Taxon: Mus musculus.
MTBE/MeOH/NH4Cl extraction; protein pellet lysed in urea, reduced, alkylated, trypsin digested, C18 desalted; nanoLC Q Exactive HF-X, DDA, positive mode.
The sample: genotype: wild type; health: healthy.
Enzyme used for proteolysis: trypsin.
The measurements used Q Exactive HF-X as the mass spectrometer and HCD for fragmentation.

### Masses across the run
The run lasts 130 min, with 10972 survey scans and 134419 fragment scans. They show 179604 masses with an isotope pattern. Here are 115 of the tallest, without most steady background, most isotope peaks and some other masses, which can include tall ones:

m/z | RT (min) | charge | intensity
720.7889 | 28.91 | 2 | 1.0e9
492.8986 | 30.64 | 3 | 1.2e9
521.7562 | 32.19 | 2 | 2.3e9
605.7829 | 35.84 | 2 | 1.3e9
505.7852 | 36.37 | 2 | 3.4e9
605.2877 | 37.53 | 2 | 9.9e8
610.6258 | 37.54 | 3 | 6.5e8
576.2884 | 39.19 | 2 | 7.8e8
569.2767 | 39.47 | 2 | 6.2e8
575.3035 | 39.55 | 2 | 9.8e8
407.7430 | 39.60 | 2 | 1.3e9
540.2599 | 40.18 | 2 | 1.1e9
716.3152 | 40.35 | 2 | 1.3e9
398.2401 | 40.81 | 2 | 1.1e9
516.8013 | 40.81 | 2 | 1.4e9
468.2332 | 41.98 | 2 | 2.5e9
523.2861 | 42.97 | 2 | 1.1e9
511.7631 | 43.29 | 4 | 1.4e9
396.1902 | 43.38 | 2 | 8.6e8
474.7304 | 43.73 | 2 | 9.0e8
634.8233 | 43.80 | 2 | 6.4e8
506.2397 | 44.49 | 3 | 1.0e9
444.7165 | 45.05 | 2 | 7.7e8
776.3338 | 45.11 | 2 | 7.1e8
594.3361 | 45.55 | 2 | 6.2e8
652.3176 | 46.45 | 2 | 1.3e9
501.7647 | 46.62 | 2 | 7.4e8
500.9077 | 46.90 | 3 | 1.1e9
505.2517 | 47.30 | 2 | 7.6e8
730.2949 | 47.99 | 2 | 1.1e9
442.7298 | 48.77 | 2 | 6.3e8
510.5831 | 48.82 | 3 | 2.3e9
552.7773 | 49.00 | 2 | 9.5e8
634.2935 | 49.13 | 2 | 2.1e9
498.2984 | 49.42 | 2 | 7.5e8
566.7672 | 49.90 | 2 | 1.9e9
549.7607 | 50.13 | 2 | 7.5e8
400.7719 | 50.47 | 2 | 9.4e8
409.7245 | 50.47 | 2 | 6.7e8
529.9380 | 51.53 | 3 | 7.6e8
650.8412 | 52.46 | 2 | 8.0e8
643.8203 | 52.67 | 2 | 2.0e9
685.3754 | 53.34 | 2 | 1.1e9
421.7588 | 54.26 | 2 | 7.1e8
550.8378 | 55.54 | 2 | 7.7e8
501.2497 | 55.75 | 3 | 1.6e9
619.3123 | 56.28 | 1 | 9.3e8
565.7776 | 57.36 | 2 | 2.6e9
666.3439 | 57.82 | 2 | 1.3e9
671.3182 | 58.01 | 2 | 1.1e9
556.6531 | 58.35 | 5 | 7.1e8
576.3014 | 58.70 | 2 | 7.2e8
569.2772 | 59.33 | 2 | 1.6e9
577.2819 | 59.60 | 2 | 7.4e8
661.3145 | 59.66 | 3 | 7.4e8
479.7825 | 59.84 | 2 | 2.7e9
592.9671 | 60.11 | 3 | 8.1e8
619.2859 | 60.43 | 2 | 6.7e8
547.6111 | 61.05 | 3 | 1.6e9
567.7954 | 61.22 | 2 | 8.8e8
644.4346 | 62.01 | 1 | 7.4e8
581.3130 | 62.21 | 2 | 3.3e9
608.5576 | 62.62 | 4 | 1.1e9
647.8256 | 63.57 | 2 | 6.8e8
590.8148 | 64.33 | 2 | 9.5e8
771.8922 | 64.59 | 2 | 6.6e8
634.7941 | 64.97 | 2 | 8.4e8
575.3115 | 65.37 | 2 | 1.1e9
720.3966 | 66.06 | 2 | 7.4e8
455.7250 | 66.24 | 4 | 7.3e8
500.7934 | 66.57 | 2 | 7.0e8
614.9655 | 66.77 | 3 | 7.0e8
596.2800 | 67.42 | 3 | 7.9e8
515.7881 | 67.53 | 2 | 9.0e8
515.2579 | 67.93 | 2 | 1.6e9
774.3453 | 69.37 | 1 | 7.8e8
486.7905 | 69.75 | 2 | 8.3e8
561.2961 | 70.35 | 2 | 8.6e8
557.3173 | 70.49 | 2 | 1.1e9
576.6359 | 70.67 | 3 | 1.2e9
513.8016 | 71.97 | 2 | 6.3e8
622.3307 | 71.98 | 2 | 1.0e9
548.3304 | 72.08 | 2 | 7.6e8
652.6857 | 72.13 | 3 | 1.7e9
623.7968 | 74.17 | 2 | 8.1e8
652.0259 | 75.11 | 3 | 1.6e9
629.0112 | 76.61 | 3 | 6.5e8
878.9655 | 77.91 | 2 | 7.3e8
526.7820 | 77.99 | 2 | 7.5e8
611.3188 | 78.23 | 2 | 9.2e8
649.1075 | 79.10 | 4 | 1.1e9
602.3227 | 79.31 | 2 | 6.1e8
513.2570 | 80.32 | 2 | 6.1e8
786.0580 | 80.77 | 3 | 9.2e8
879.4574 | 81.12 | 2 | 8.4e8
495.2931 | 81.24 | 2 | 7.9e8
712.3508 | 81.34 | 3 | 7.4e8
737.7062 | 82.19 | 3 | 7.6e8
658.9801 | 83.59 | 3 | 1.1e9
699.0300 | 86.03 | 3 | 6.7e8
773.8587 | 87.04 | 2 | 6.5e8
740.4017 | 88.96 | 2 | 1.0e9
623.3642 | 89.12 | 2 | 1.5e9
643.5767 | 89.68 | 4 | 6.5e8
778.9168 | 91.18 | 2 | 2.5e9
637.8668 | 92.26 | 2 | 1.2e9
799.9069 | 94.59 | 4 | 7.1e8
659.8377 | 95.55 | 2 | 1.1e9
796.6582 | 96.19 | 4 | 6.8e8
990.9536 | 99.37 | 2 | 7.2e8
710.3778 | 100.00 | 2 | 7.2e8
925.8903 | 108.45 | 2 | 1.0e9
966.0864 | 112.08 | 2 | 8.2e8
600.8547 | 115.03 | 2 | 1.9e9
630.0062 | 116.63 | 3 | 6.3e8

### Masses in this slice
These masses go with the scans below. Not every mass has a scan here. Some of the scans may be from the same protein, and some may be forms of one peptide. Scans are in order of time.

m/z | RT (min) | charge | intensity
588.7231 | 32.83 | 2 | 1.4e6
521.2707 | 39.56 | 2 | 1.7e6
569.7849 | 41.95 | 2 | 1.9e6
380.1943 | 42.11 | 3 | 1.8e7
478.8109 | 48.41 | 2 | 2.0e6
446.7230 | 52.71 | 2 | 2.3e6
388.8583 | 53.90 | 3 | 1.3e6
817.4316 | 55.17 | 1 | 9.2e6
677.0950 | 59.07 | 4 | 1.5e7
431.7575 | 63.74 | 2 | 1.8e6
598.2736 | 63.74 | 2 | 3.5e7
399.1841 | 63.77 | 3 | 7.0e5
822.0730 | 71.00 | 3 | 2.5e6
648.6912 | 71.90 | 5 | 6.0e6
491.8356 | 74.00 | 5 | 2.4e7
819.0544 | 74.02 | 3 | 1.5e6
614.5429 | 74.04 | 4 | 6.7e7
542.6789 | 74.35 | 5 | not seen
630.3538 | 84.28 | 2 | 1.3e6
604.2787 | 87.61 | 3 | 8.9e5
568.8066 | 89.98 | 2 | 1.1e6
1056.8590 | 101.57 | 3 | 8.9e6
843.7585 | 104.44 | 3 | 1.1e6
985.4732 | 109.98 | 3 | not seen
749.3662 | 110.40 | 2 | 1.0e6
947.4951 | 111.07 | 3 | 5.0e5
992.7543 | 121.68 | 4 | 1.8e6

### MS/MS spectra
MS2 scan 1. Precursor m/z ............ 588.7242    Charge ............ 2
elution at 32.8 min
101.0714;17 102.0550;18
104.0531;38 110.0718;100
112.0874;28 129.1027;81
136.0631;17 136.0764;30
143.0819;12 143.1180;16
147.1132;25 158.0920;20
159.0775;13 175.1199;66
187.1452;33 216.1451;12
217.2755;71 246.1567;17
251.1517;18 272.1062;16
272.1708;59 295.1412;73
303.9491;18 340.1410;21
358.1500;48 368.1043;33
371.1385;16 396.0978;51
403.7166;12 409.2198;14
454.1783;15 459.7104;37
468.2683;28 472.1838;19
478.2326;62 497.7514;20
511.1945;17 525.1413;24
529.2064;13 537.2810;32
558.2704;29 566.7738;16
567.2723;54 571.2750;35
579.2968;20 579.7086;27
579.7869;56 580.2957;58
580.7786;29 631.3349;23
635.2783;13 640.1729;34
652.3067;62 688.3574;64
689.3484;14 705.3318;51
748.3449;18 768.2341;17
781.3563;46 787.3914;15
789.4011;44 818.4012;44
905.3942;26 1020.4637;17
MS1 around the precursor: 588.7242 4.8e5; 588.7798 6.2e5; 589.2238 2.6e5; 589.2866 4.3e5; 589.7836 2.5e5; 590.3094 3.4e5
ID: C(+39.99)DHEDQYAR (confidence 75%)
Protein: Fermitin family homolog 1 (Fermt1, P59113), if the peptide is right
Labelled peaks: y1 (175.1199), y2 (246.1567), y3 (409.2198), y4 (537.2810), y5 (652.3067), y6 (781.3563), y7^2+ (459.7104), b3 (396.0978), b4 (525.1413), b5 (640.1729), b6 (768.2341), y1-NH3 (158.0920), y5-NH3 (635.2783), a3 (368.1043), precursor-H2O^2+ (579.7086), Imm-Q (101.0714), Imm-E (102.0550), Imm-H (110.0718), Imm-R-NH3 (112.0874), Imm-Y (136.0764)

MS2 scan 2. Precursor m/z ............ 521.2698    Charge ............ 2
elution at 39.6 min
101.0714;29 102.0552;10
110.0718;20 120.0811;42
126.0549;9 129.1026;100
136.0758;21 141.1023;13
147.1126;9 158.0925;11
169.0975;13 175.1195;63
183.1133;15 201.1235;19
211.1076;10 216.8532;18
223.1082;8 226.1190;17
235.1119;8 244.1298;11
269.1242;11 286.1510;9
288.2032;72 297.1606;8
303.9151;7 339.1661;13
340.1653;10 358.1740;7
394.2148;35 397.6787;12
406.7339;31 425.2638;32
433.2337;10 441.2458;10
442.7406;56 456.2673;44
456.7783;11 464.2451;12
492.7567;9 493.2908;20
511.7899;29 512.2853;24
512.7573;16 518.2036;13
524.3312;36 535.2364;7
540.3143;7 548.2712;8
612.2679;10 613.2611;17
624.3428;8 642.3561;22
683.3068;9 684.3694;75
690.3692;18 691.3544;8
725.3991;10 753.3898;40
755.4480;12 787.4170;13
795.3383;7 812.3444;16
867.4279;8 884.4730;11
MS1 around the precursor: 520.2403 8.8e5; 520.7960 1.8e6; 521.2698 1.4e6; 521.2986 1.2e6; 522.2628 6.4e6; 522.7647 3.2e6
ID: GGDKC(+57.02)VHLR (confidence 99%)
Protein: Cystatin-B (Cstb, Q62426)
Labelled peaks: y1 (175.1195), y2 (288.2032), y3 (425.2638), y4 (524.3312), y5 (684.3694), y6^2+ (406.7339), y7^2+ (464.2451), y8^2+ (492.7567), b4 (358.1740), b5 (518.2036), b8 (867.4279), y1-NH3 (158.0925), b4-H2O (340.1653), precursor-NH3^2+ (512.7573), Imm-H (110.0718)

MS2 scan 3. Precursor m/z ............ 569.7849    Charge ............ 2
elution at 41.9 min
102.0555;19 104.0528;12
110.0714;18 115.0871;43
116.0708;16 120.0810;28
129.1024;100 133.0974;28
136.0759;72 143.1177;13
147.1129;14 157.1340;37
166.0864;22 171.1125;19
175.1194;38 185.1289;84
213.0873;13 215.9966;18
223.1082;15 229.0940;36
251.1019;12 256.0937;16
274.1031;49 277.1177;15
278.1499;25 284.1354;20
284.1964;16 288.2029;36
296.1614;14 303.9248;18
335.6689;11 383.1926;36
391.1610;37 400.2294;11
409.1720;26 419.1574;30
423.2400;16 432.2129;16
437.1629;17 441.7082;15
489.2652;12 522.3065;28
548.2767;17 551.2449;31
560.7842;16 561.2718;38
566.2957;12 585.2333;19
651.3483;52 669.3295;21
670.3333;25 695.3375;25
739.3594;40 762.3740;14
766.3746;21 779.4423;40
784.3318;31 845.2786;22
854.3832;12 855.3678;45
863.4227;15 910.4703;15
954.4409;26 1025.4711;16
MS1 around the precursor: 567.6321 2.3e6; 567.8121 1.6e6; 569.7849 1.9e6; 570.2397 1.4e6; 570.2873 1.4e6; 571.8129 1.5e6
ID: GGNMKEVFTR (confidence 90%)
Protein: Creatine kinase B-type (Ckb, Q04447)
Labelled peaks: y1 (175.1194), y3 (423.2400), y4 (522.3065), y5 (651.3483), y6 (779.4423), b3 (229.0940), b8 (863.4227), b8^2+ (432.2129), precursor-H2O^2+ (560.7842), precursor-NH3^2+ (561.2718), Imm-E (102.0555), Imm-M (104.0528), Imm-F (120.0810)

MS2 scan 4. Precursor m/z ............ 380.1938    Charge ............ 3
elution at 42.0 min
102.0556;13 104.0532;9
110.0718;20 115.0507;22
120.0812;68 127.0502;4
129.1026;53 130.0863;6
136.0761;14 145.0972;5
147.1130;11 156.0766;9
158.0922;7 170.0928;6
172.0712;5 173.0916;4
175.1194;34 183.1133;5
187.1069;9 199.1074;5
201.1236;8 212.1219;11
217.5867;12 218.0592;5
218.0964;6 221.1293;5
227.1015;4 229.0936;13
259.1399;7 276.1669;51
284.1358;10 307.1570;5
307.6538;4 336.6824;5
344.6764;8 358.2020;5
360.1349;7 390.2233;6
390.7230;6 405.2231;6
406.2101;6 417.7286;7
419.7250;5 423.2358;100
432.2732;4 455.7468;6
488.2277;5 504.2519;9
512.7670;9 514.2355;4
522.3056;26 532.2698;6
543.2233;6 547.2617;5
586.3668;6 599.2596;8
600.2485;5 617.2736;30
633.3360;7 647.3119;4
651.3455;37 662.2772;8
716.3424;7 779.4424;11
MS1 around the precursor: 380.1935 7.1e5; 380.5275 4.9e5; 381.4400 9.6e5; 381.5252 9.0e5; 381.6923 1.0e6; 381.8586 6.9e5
Same neutral mass as scan 3, in a different charge state and at about the same time. The peaks in common include that scan's b3, y1, y3, y4, y5 and y6.
ID: GGNMKEVFTR (confidence 99%)
Protein: Creatine kinase B-type (Ckb, Q04447)
Labelled peaks: y1 (175.1194), y2 (276.1669), y3 (423.2358), y3^2+ (212.1219), y4 (522.3056), y5 (651.3455), y6 (779.4424), y6^2+ (390.2233), y7^2+ (455.7468), y8^2+ (512.7670), b2 (115.0507), b3 (229.0936), b4 (360.1349), b5 (488.2277), b6 (617.2736), b7 (716.3424), y1-NH3 (158.0922), y2-NH3 (259.1399), y3-H2O (405.2231), y3-NH3 (406.2101), y5-H2O (633.3360), y8-NH3^2+ (504.2519), y9-H2O^2+ (532.2698), b6-H2O (599.2596), b6-NH3 (600.2485), internal GN (172.0712), Imm-E (102.0556), Imm-M (104.0532), Imm-F (120.0812), y6^2+ iso1 (390.7230)

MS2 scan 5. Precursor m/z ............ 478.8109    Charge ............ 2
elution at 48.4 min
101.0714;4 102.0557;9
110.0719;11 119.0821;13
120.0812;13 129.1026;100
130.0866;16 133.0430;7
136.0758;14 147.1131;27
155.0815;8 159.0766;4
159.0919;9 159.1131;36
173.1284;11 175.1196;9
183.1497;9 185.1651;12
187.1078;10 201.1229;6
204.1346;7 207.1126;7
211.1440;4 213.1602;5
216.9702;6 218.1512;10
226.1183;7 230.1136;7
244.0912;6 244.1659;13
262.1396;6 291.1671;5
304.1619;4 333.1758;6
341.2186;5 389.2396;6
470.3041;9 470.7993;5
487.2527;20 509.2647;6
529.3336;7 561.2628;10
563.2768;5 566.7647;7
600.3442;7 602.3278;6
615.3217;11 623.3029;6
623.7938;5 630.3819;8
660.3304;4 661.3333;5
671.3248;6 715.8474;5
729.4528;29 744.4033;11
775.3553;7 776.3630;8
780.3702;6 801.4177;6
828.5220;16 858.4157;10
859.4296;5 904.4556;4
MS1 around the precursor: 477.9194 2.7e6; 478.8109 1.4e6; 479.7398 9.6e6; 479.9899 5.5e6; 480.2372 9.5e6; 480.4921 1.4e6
ID: KVVLQLEK (confidence 99%)
Protein: Inositol polyphosphate-5-phosphatase A (Inpp5a, Q7TNC9)
Labelled peaks: y1 (147.1131), y3 (389.2396), y5 (630.3819), y6 (729.4528), y7 (828.5220), y1-H2O (129.1026), y1-NH3 (130.0866), b2-NH3 (211.1440), precursor-NH3^2+ (470.3041), Imm-Q (101.0714), Imm-E (102.0557)

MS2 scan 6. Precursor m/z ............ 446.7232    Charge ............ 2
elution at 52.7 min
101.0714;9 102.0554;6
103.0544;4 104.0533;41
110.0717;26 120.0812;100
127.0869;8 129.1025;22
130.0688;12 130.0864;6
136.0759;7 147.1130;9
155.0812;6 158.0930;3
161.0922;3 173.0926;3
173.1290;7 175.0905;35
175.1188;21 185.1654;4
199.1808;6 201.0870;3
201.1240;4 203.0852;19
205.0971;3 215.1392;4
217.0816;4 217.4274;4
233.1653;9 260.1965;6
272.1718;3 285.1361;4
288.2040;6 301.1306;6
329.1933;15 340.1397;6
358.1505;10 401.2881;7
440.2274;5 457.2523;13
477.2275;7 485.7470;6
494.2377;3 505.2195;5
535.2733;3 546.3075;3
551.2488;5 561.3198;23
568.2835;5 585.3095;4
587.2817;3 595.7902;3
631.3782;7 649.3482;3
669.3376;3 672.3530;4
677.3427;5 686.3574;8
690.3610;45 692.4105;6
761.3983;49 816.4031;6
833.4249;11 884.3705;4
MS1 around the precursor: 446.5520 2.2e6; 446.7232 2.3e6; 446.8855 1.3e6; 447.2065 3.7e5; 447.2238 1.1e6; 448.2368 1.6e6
ID: MAEC(+57.02)LIR (confidence 99%)
Protein: Antiviral innate immune response receptor RIG-I (Rigi, Q6Q899)
Labelled peaks: y1 (175.1188), y2 (288.2040), y3 (401.2881), y4 (561.3198), y5 (690.3610), y6 (761.3983), b2 (203.0852), y1-NH3 (158.0930), y5-H2O (672.3530), a2 (175.0905), Imm-E (102.0554), Imm-M (104.0533)

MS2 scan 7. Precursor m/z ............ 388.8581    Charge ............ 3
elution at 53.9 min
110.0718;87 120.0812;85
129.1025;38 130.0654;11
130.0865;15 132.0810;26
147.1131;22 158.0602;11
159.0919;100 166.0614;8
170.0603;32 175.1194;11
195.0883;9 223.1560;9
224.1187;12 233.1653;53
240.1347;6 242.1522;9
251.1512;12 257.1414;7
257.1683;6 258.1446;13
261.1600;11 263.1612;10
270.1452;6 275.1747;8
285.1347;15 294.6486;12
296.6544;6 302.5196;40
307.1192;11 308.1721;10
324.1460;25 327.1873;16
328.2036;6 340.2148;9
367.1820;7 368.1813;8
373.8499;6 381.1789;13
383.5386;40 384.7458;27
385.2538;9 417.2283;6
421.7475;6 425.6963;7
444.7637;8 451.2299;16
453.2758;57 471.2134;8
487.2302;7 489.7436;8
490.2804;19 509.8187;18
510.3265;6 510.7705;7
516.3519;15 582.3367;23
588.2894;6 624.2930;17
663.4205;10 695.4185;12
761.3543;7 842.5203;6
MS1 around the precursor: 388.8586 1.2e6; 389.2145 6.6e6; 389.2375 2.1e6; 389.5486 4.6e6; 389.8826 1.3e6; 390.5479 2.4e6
ID: WKDFHFER (confidence 99%)
Protein: Antiviral innate immune response receptor RIG-I (Rigi, Q6Q899)
Labelled peaks: y1 (175.1194), y3 (451.2299), y4 (588.2894), y4^2+ (294.6486), y5^2+ (368.1813), y6^2+ (425.6963), y7^2+ (489.7436), Imm-H (110.0718), Imm-F (120.0812), Imm-W (159.0919)

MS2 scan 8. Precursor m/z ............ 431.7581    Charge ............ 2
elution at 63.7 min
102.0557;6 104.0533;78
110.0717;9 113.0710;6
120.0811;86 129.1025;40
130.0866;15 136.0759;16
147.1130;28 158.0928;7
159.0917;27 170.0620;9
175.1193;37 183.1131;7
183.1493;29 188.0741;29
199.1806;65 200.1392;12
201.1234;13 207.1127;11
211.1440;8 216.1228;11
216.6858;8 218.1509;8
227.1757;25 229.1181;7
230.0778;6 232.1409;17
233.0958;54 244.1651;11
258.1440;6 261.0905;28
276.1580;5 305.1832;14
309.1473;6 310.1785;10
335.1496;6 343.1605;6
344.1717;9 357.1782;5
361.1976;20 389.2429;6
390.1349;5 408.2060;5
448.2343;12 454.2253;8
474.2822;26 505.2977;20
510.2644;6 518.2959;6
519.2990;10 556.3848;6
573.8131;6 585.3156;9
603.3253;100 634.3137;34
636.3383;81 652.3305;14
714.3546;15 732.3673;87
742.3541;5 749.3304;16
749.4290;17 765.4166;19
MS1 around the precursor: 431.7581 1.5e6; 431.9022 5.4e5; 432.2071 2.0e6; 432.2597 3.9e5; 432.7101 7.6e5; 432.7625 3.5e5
ID: ILMSLSAK (confidence 99%)
Protein: Inositol polyphosphate-5-phosphatase A (Inpp5a, Q7TNC9)
Labelled peaks: y1 (147.1130), y2 (218.1509), y3 (305.1832), y5 (505.2977), y6 (636.3383), y7 (749.4290), b2 (227.1757), y1-H2O (129.1025), y1-NH3 (130.0866), y2-H2O (200.1392), y2-NH3 (201.1234), a2 (199.1806), Imm-M (104.0533)

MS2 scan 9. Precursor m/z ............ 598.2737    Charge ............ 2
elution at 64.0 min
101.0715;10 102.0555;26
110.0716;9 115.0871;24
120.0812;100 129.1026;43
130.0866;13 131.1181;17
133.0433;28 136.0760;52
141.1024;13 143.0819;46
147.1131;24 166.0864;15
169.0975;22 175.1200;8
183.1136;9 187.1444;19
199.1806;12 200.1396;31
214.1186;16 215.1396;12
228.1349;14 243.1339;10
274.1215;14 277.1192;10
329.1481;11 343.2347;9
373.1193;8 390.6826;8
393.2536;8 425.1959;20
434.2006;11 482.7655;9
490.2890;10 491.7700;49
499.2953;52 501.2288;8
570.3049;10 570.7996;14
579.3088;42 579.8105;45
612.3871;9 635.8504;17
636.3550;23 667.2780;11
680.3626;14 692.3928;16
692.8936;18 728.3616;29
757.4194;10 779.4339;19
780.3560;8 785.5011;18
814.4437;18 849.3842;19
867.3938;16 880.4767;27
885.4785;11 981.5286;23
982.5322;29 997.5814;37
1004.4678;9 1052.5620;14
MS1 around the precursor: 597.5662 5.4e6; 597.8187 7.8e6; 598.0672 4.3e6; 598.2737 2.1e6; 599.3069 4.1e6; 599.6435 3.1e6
ID: ERHDELSYF (confidence 98%)
Protein: Cystatin-B (Cstb, Q62426)
Labelled peaks: y1 (166.0864), y2 (329.1481), b5 (667.2780), b6 (780.3560), b6^2+ (390.6826), b7 (867.3938), b7^2+ (434.2006), b7-H2O (849.3842), b7-H2O^2+ (425.1959), a1 (102.0555), Imm-H (110.0716), Imm-F (120.0812), Imm-Y (136.0760)
Apparently also in the isolation window: NLKQEDFELLC(+57.02)PDGTRKPVK (4+, m/z 597.57): y1 (147.1131), b2 (228.1349), y3 (343.2347), y7 (785.5011), y9 (997.5814), b8 (1004.4678)

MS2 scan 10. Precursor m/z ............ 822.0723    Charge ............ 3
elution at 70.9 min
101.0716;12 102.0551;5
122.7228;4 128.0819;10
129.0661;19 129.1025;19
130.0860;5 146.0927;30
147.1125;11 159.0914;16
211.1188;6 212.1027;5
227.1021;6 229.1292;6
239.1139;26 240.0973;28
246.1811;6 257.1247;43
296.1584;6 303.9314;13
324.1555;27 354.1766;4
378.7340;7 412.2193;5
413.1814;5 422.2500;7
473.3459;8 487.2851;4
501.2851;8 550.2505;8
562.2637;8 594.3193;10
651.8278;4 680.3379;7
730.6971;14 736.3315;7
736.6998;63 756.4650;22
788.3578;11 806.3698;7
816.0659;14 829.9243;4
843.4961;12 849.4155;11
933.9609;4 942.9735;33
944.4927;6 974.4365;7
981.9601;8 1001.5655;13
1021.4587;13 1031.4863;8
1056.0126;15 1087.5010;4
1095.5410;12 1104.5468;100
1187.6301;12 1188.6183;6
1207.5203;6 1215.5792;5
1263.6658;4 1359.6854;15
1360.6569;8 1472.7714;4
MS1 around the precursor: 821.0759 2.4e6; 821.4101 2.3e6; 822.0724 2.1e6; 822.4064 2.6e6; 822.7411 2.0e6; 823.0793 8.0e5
ID: QQPPEPEWIGDGEGTSPADKVVK (confidence 99%)
Protein: ATP-binding cassette sub-family F member 1 (Abcf1, Q6P542)
Labelled peaks: y1 (147.1125), y2 (246.1811), y4 (473.3459), y7 (756.4650), y7^2+ (378.7340), y8 (843.4961), y8^2+ (422.2500), y10 (1001.5655), y10^2+ (501.2851), y12 (1187.6301), y12^2+ (594.3193), y13^2+ (651.8278), y14 (1359.6854), y14^2+ (680.3379), y15 (1472.7714), y16^2+ (829.9243), y18^2+ (942.9735), y20^2+ (1056.0126), y21^2+ (1104.5468), y21^3+ (736.6998), b2 (257.1247), b3 (354.1766), b7 (806.3698), y1-H2O (129.1025), y1-NH3 (130.0860), y18-H2O^2+ (933.9609), y21-H2O^2+ (1095.5410), b2-H2O (239.1139), b2-NH3 (240.0973), b5-H2O (562.2637), b7-H2O (788.3578), b8-H2O (974.4365), a1 (101.0716), a2 (229.1292), precursor-H2O^3+ (816.0659), internal PE (227.1021), internal PPE (324.1555), internal PADK (412.2193), internal PEW (413.1814), internal PPEPE (550.2505), internal PPEPEW (736.3315), Imm-E (102.0551), Imm-W (159.0914)

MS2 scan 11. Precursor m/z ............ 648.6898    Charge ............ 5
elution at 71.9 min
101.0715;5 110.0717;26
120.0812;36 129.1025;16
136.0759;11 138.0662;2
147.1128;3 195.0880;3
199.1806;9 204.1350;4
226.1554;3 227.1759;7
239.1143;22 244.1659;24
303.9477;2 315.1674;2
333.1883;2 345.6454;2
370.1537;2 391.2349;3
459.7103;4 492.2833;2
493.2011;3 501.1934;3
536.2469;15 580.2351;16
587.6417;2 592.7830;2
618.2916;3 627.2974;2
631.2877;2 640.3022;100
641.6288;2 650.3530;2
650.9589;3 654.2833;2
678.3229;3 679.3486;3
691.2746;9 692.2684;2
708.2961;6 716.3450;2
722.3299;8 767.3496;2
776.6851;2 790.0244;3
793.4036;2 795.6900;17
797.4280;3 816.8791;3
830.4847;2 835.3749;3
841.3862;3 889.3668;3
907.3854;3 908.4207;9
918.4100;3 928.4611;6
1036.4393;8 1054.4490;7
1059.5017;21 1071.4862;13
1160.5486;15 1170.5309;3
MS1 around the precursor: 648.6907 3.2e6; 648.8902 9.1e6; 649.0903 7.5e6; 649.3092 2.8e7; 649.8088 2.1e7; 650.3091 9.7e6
ID: KVMWNTAVHSEFMHDHVDYGFQSC(+57.02)EGK (confidence 90%)
Protein: Glutathione reductase, mitochondrial (Gsr, P47791)
Labelled peaks: y1 (147.1128), y2 (204.1350), y4 (493.2011), y5 (580.2351), y6 (708.2961), b16^3+ (650.9589), b18^3+ (722.3299), b19^3+ (776.6851), b20^3+ (795.6900), y1-H2O (129.1025), y3-H2O (315.1674), y6-NH3 (691.2746), y6-H2O^2+ (345.6454), b14-NH3^2+ (841.3862), Imm-Q (101.0715), Imm-H (110.0717), Imm-F (120.0812), Imm-Y (136.0759)

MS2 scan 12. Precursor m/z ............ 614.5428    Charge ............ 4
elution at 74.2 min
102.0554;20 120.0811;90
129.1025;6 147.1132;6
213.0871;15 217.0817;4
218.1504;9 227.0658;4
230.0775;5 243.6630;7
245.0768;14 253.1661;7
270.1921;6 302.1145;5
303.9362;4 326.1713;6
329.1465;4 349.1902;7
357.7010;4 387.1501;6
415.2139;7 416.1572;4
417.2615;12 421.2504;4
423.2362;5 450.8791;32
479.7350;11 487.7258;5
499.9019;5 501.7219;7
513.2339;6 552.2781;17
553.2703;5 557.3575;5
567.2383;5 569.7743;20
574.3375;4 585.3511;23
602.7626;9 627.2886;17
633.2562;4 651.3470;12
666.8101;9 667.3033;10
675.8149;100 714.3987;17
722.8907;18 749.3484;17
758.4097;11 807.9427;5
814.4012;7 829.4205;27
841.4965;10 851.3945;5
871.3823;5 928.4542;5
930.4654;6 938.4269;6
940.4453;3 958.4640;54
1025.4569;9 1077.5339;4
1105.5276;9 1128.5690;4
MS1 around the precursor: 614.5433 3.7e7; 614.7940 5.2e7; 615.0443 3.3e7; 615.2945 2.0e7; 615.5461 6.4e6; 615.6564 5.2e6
ID: LRFPAEDEFPDLSSHNNHMAK (confidence 99%)
Protein: Creatine kinase B-type (Ckb, Q04447)
Labelled peaks: y1 (147.1132), y2 (218.1504), y3 (349.1902), y7 (851.3945), y8 (938.4269), y9 (1025.4569), y9^2+ (513.2339), y10^2+ (569.7743), y11^2+ (627.2886), y12^2+ (675.8149), y12^3+ (450.8791), y13^2+ (749.3484), y13^3+ (499.9019), y15^2+ (871.3823), b2 (270.1921), b3 (417.2615), b5 (585.3511), b6 (714.3987), b6^2+ (357.7010), b7 (829.4205), b7^2+ (415.2139), b8 (958.4640), b8^2+ (479.7350), b9 (1105.5276), b9^2+ (553.2703), y1-H2O (129.1025), y12-H2O^2+ (666.8101), y12-NH3^2+ (667.3033), b2-NH3 (253.1661), b8-H2O (940.4453), a5 (557.3575), a8 (930.4654), a9 (1077.5339), internal PD (213.0871), internal ED-CO (217.0817), internal ED-H2O (227.0658), internal ED (245.0768), internal PDL (326.1713), Imm-E (102.0554), Imm-F (120.0811)

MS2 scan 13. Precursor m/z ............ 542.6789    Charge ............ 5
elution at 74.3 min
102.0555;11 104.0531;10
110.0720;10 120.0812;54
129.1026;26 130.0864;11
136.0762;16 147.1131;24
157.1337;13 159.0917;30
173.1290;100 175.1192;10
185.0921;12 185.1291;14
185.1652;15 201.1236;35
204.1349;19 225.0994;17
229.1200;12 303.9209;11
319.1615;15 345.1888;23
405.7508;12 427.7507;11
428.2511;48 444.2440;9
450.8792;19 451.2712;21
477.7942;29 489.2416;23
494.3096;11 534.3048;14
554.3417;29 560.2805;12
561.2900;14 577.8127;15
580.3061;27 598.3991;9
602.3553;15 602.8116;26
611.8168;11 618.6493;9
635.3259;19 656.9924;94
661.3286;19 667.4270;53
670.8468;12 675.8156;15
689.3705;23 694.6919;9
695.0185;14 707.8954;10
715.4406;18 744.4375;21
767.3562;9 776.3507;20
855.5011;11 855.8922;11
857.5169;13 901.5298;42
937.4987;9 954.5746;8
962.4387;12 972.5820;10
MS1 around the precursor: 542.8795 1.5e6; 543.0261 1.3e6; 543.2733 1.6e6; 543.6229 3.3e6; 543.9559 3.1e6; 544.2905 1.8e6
ID: SHIEIIHGYATFADGPRPTVEVN(+0.98)GK (confidence 90%)
Protein: Glutathione reductase, mitochondrial (Gsr, P47791)
Labelled peaks: y1 (147.1131), y2 (204.1349), y3 (319.1615), y11^2+ (577.8127), y12^2+ (635.3259), y13^2+ (670.8468), b2 (225.0994), b5 (580.3061), b8^2+ (444.2440), b10^2+ (561.2900), b11^2+ (611.8168), y1-H2O (129.1026), y1-NH3 (130.0864), b11-H2O^2+ (602.8116), Imm-E (102.0555), Imm-H (110.0720), Imm-F (120.0812), Imm-Y (136.0762)

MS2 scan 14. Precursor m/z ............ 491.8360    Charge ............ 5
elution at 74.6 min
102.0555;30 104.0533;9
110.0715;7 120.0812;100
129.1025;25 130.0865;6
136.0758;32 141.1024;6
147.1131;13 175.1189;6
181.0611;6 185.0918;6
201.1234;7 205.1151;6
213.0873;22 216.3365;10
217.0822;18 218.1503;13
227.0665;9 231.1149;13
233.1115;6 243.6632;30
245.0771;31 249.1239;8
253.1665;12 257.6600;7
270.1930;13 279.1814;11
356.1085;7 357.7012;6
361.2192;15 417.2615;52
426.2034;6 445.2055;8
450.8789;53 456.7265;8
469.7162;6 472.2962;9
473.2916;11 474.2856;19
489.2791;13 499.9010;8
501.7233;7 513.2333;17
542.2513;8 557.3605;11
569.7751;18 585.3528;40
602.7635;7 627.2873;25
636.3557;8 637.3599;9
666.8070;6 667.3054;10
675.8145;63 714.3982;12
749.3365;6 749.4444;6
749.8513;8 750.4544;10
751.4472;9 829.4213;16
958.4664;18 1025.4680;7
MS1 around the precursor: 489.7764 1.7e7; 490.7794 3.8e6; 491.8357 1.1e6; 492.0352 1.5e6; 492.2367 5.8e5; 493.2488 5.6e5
Same neutral mass as scan 12, at another charge and at about the same time. Recurring here: that scan's y2, y9, y9^2+, y10^2+, y11^2+, y12^2+, y12^3+ and y13^3+.
ID: LRFPAEDEFPDLSSHNNHMAK (confidence 99%)
Protein: Creatine kinase B-type (Ckb, Q04447)
Labelled peaks: y1 (147.1131), y2 (218.1503), y7^2+ (426.2034), y8^2+ (469.7162), y9 (1025.4680), y9^2+ (513.2333), y10^2+ (569.7751), y11^2+ (627.2873), y12^2+ (675.8145), y12^3+ (450.8789), y13^3+ (499.9010), b2 (270.1930), b3 (417.2615), b4^2+ (257.6600), b5 (585.3528), b6 (714.3982), b6^2+ (357.7012), b7 (829.4213), b8 (958.4664), y1-H2O (129.1025), y1-NH3 (130.0865), y2-NH3 (201.1234), y12-H2O^2+ (666.8070), y12-NH3^2+ (667.3054), b2-NH3 (253.1665), a5 (557.3605), internal PD-CO (185.0918), internal PD (213.0873), internal ED-CO (217.0822), internal ED-H2O (227.0665), internal ED (245.0771), internal FPAE (445.2055), Imm-E (102.0555), Imm-M (104.0533), Imm-H (110.0715), Imm-F (120.0812)

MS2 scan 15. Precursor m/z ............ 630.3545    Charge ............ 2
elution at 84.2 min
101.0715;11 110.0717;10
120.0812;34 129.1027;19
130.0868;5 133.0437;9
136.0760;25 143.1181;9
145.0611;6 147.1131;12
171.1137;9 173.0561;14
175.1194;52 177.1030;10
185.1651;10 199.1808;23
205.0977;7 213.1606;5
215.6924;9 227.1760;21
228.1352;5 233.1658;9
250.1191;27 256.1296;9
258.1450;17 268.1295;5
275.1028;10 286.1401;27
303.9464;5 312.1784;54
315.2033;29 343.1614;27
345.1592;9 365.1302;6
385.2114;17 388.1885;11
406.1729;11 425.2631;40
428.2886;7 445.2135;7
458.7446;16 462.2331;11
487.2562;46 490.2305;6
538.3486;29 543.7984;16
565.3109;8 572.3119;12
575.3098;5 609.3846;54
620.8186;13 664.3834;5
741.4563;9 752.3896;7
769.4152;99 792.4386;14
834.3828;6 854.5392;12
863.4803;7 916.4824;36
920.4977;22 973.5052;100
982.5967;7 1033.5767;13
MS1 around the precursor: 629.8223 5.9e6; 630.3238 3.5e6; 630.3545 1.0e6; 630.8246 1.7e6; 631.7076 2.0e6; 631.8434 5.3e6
ID: NYQLELALPAK (confidence 90%)
Protein: Antiviral innate immune response receptor RIG-I (Rigi, Q6Q899)
Labelled peaks: y1 (147.1131), y3 (315.2033), y4 (428.2886), y7 (741.4563), y8 (854.5392), y9 (982.5967), b3 (406.1729), y1-H2O (129.1027), y1-NH3 (130.0868), a2 (250.1191), Imm-Q (101.0715), Imm-Y (136.0760)

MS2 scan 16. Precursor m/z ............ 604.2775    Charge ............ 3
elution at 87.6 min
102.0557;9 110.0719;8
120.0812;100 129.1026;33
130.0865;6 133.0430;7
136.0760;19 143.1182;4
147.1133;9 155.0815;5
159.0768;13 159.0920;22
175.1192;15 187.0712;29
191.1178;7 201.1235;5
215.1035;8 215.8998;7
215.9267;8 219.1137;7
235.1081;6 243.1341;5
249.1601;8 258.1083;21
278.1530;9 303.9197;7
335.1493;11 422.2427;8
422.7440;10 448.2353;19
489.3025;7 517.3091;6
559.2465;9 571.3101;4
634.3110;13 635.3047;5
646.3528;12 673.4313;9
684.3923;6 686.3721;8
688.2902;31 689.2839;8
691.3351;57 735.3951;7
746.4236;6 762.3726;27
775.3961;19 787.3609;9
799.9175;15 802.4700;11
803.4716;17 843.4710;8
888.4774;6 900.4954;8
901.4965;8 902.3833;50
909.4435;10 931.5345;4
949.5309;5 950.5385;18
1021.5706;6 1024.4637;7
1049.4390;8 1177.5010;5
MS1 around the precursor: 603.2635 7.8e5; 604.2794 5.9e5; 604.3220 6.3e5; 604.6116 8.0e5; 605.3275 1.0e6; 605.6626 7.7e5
ID: RSEGEEVDFAGWLC(+57.02)R (confidence 99%)
Protein: Dual specificity mitogen-activated protein kinase kinase 2 (Map2k2, Q63932)
Labelled peaks: y1 (175.1192), y2 (335.1493), y3 (448.2353), y4 (634.3110), y5 (691.3351), y6 (762.3726), y7 (909.4435), y8 (1024.4637), b5 (559.2465), b6 (688.2902), b7 (787.3609), b8 (902.3833), b9 (1049.4390), b11 (1177.5010), internal FA-CO (191.1178), internal VD (215.1035), internal FA (219.1137), Imm-E (102.0557), Imm-F (120.0812), Imm-C(cam) (133.0430), Imm-W (159.0920)
Apparently also in the isolation window: DAAFEALGTALK (2+, m/z 603.82): y1 (147.1133), b2 (187.0712), b3 (258.1083), y5 (489.3025), y8 (802.4700), y9 (949.5309)

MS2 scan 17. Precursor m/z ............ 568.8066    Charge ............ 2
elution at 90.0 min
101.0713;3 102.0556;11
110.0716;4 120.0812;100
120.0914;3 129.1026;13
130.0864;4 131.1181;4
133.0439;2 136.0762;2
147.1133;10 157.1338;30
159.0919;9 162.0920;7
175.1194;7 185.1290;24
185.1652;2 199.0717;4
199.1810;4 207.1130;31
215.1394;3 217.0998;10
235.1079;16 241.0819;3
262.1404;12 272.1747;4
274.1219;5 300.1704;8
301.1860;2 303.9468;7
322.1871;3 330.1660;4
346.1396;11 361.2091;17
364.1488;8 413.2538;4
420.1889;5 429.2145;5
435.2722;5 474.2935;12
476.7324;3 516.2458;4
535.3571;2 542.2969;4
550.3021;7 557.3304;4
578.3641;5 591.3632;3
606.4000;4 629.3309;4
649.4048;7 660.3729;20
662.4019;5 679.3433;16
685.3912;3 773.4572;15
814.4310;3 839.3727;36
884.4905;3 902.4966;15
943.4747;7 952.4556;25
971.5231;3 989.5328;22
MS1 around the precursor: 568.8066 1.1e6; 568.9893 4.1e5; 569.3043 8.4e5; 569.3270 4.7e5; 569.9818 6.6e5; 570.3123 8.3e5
ID: FSELWIVDK (confidence 99%)
Protein: Antiviral innate immune response receptor RIG-I (Rigi, Q6Q899)
Labelled peaks: y1 (147.1133), y2 (262.1404), y3 (361.2091), y4 (474.2935), y5 (660.3729), y6 (773.4572), y7 (902.4966), y8 (989.5328), b2 (235.1079), b3 (364.1488), y1-H2O (129.1026), y1-NH3 (130.0864), y7-H2O (884.4905), y8-H2O (971.5231), b2-H2O (217.0998), b3-H2O (346.1396), a2 (207.1130), internal LW-CO (272.1747), internal LW (300.1704), internal SEL (330.1660), internal LWI (413.2538), internal ELW (429.2145), internal SELW (516.2458), internal ELWI (542.2969), Imm-E (102.0556), Imm-F (120.0812), Imm-W (159.0919)
Apparently also in the isolation window: ALLC(+57.02)EDLFR (2+, m/z 568.80): y1 (175.1194), b2 (185.1290), y2 (322.1871), y3 (435.2722), y4 (550.3021), y5 (679.3433), y6 (839.3727), y7 (952.4556)

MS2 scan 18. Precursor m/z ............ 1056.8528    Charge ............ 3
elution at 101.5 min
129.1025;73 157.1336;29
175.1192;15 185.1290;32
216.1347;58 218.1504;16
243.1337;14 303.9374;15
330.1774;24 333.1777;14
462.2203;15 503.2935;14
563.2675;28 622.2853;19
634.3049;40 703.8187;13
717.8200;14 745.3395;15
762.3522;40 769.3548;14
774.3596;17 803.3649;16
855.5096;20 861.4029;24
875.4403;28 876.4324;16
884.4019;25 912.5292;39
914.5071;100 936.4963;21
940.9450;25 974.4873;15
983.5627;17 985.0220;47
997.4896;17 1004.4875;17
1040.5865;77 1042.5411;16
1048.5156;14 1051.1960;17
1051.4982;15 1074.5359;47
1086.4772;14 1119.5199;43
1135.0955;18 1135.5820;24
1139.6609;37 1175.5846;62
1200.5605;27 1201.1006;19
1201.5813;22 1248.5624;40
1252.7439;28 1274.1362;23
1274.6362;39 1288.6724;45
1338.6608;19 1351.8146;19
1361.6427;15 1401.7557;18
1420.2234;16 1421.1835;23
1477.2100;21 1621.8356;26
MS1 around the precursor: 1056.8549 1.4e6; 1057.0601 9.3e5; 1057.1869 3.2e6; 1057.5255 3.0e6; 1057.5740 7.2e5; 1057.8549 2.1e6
ID: SKNYEFMWNPHLGYILTC(+57.02)PSNLGTGLR (confidence 99%)
Protein: Creatine kinase B-type (Ckb, Q04447)
Labelled peaks: y1 (175.1192), y5 (503.2935), y9 (914.5071), y10 (1074.5359), y11 (1175.5846), y12 (1288.6724), y13 (1401.7557), y15 (1621.8356), y17^2+ (936.4963), y18^2+ (985.0220), y22^2+ (1274.1362), y23^2+ (1338.6608), y25^2+ (1477.2100), b2 (216.1347), b3 (330.1774), b5 (622.2853), b6 (769.3548), b8 (1086.4772), b11^2+ (717.8200), b12^2+ (774.3596), b14^2+ (884.4019), b15^2+ (940.9450), b16^2+ (997.4896), b18-NH3^2+ (1119.5199), y22^2+ iso1 (1274.6362)

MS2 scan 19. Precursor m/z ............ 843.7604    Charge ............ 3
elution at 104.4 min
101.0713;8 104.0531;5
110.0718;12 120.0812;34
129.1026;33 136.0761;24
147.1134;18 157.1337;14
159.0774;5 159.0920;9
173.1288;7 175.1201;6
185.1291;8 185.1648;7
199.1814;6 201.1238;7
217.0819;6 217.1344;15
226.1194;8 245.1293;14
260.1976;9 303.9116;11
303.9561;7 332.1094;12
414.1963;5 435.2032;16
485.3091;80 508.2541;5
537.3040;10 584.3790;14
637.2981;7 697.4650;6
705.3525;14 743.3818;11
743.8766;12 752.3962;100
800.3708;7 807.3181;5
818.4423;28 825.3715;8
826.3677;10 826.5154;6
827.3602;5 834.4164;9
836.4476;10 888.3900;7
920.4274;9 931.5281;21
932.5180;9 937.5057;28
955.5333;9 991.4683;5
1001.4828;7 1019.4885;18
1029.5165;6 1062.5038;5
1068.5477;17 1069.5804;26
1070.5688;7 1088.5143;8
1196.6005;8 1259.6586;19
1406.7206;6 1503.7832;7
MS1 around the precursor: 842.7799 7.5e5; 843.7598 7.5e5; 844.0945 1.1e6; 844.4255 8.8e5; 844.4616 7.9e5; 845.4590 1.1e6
ID: KYNDALIISEDAQMTDALNYLK (confidence 90%)
Protein: Antiviral innate immune response receptor RIG-I (Rigi, Q6Q899)
Labelled peaks: y1 (147.1134), y2 (260.1976), y4 (537.3040), y7 (836.4476), y8 (937.5057), y9 (1068.5477), y10 (1196.6005), b6 (705.3525), b7 (818.4423), b8 (931.5281), y1-H2O (129.1026), internal SED (332.1094), internal NDAL (414.1963), Imm-Q (101.0713), Imm-M (104.0531), Imm-Y (136.0761)

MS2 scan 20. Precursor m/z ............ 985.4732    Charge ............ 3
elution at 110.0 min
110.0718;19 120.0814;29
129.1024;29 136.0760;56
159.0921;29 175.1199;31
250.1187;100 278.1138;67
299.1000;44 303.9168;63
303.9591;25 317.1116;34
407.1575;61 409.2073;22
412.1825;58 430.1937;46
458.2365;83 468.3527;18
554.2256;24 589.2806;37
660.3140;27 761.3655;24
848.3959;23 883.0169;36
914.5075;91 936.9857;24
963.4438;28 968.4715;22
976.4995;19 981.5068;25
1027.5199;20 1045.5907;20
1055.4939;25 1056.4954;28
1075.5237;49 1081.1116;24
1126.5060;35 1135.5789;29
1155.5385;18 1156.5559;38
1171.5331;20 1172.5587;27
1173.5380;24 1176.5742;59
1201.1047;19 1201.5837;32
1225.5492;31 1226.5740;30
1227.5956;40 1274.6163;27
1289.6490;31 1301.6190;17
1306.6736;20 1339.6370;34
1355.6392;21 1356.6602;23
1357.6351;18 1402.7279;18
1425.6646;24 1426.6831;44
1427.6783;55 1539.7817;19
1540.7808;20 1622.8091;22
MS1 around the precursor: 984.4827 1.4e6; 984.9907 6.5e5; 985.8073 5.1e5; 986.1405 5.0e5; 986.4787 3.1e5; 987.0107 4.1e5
ID: NYEFMWNPHLGYILTC(+57.02)PSN(+0.98)LGTGLR (confidence 75%)
Protein: Creatine kinase B-type (Ckb, Q04447), if the peptide is right
Labelled peaks: y1 (175.1199), y10 (1075.5237), y11 (1176.5742), y12 (1289.6490), y13 (1402.7279), y15 (1622.8091), y17^2+ (936.9857), y20^2+ (1135.5789), y21^2+ (1201.1047), y22^2+ (1274.6163), b2 (278.1138), b3 (407.1575), b4 (554.2256), b20^2+ (1226.5740), y18-H2O^2+ (976.4995), a2 (250.1187), Imm-H (110.0718), Imm-F (120.0814), Imm-Y (136.0760), Imm-W (159.0921)

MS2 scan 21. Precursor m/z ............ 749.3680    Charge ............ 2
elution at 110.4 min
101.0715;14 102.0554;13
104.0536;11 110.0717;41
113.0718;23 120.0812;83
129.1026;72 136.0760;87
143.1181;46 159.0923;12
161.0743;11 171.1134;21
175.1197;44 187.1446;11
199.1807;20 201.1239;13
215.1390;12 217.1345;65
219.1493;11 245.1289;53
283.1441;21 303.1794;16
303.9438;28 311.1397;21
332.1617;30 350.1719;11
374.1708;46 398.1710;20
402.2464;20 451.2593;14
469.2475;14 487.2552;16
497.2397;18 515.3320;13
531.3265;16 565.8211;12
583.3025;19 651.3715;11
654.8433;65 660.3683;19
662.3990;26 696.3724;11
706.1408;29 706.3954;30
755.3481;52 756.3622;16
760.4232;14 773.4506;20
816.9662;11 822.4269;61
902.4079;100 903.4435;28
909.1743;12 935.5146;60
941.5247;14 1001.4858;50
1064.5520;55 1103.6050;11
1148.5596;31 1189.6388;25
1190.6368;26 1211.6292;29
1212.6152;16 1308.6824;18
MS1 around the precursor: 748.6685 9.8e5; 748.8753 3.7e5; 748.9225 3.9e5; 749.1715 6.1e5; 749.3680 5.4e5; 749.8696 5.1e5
ID: VSYFVFGDFNFR (confidence 90%)
Protein: Inositol polyphosphate-5-phosphatase A (Inpp5a, Q7TNC9)
Labelled peaks: y1 (175.1197), y4 (583.3025), y6 (755.3481), y7 (902.4079), y8 (1001.4858), y9 (1148.5596), b3 (350.1719), b4 (497.2397), b3-H2O (332.1617), a4 (469.2475), internal SYF (398.1710), Imm-F (120.0812), Imm-Y (136.0760)

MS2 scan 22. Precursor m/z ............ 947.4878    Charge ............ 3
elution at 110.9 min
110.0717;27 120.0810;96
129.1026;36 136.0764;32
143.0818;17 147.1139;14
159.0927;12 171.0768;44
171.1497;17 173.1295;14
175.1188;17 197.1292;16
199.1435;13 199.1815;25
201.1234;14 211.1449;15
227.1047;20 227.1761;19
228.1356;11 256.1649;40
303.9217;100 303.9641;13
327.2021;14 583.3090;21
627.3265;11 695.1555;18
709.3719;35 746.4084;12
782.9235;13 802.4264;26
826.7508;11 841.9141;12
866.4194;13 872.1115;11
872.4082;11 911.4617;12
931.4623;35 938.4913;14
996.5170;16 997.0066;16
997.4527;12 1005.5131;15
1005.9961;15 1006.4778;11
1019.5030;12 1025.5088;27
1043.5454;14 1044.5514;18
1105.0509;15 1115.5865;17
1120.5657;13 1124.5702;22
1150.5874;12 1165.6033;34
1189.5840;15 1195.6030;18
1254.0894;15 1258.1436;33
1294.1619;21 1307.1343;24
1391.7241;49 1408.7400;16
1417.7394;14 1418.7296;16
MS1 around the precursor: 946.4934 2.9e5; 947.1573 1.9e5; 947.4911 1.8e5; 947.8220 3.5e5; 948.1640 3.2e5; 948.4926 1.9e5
ID: unknown

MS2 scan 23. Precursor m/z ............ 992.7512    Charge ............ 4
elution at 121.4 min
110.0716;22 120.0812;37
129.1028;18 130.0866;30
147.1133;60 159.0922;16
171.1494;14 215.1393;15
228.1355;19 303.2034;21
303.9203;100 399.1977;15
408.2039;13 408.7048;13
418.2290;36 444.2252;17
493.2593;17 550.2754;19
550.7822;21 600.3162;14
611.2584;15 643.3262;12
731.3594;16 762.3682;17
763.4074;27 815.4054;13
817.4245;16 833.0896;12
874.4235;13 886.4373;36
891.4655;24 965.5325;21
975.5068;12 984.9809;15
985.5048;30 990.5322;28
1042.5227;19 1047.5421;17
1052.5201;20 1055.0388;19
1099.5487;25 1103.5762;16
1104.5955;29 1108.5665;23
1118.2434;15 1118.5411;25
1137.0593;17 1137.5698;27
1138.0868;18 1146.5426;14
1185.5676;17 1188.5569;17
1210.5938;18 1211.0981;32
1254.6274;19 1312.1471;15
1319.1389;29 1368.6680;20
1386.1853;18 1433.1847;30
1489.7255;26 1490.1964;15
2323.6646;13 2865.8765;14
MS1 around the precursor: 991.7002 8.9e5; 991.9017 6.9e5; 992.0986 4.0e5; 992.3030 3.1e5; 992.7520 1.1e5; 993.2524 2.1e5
ID: RGTGGVDTAAVGGVFDVSN(+0.98)ADRLGFSEVELVQM(+15.99)VVDGVK (confidence 70%)
Protein: Creatine kinase B-type (Ckb, Q04447), if the peptide is right
Labelled peaks: y1 (147.1133), y3 (303.2034), y4 (418.2290), y7 (763.4074), y8 (891.4655), y9 (990.5322), y24^2+ (1312.1471), b7 (643.3262), b9 (815.4054), b9^2+ (408.2039), b10 (886.4373), b11 (985.5048), b11^2+ (493.2593), b12 (1042.5227), b13 (1099.5487), b13^2+ (550.2754), b22^2+ (1052.5201), b24^2+ (1137.5698), b25^2+ (1211.0981), b26^2+ (1254.6274), b27^2+ (1319.1389), b28^2+ (1368.6680), b29^2+ (1433.1847), b30^2+ (1489.7255), y1-H2O (129.1028), y1-NH3 (130.0866), y8-NH3 (874.4235), b9-H2O^2+ (399.1977), internal VQ (228.1355), Imm-F (120.0812), b9^2+ iso1 (408.7048), b13^2+ iso1 (550.7822)

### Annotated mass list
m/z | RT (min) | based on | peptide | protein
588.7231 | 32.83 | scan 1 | C(+39.99)DHEDQYAR (uncertain) | Fermt1, if the peptide is right
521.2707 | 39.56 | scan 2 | GGDKC(+57.02)VHLR | Cstb
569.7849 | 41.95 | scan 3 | GGNMKEVFTR | Ckb
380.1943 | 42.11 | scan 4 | GGNMKEVFTR | Ckb
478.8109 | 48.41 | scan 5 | KVVLQLEK | Inpp5a
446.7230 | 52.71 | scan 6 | MAEC(+57.02)LIR | Rigi
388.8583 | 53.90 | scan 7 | WKDFHFER | Rigi
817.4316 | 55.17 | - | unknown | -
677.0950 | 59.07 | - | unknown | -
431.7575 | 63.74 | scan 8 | ILMSLSAK | Inpp5a
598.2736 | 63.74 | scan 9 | ERHDELSYF | Cstb
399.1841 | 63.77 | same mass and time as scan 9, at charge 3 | ERHDELSYF | Cstb
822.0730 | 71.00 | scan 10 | QQPPEPEWIGDGEGTSPADKVVK | Abcf1
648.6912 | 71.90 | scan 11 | KVMWNTAVHSEFMHDHVDYGFQSC(+57.02)EGK | Gsr
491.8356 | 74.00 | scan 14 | LRFPAEDEFPDLSSHNNHMAK | Ckb
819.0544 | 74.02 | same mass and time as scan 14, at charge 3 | LRFPAEDEFPDLSSHNNHMAK | Ckb
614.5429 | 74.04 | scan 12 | LRFPAEDEFPDLSSHNNHMAK | Ckb
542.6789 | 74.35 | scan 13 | SHIEIIHGYATFADGPRPTVEVN(+0.98)GK | Gsr
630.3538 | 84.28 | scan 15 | NYQLELALPAK | Rigi
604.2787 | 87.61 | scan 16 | RSEGEEVDFAGWLC(+57.02)R | Map2k2
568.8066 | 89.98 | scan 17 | FSELWIVDK | Rigi
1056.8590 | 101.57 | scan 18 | SKNYEFMWNPHLGYILTC(+57.02)PSNLGTGLR | Ckb
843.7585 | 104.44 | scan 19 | KYNDALIISEDAQMTDALNYLK | Rigi
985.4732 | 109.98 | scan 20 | NYEFMWNPHLGYILTC(+57.02)PSN(+0.98)LGTGLR (uncertain) | Ckb, if the peptide is right
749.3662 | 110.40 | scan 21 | VSYFVFGDFNFR | Inpp5a
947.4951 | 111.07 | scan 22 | unknown | -
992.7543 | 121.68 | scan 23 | RGTGGVDTAAVGGVFDVSN(+0.98)ADRLGFSEVELVQM(+15.99)VVDGVK (uncertain) | Ckb, if the peptide is right

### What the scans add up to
- Scans 2 and 9: 2 peptides of Cystatin-B (Cstb, Q62426). These scans cover residues 60-68 and 90-98 of its 98 residues.
- Scans 3, 4, 12, 14 and 18: 3 peptides of Creatine kinase B-type (Ckb, Q04447). These scans cover residues 12-32, 243-252 and 266-292 of its 381 residues. Scans 20 and 23 may belong here too.
- Scans 5, 8 and 21: 3 peptides of Inositol polyphosphate-5-phosphatase A (Inpp5a, Q7TNC9). These scans cover residues 225-236, 276-283 and 351-358 of its 412 residues.
- Scans 6, 7, 15, 17 and 19: 5 peptides of Antiviral innate immune response receptor RIG-I (Rigi, Q6Q899). These scans cover residues 155-161, 182-190, 246-256, 548-569 and 909-916 of its 926 residues.
- Scans 11 and 13: 2 peptides of Glutathione reductase, mitochondrial (Gsr, P47791). These scans cover residues 89-115 and 143-167 of its 500 residues.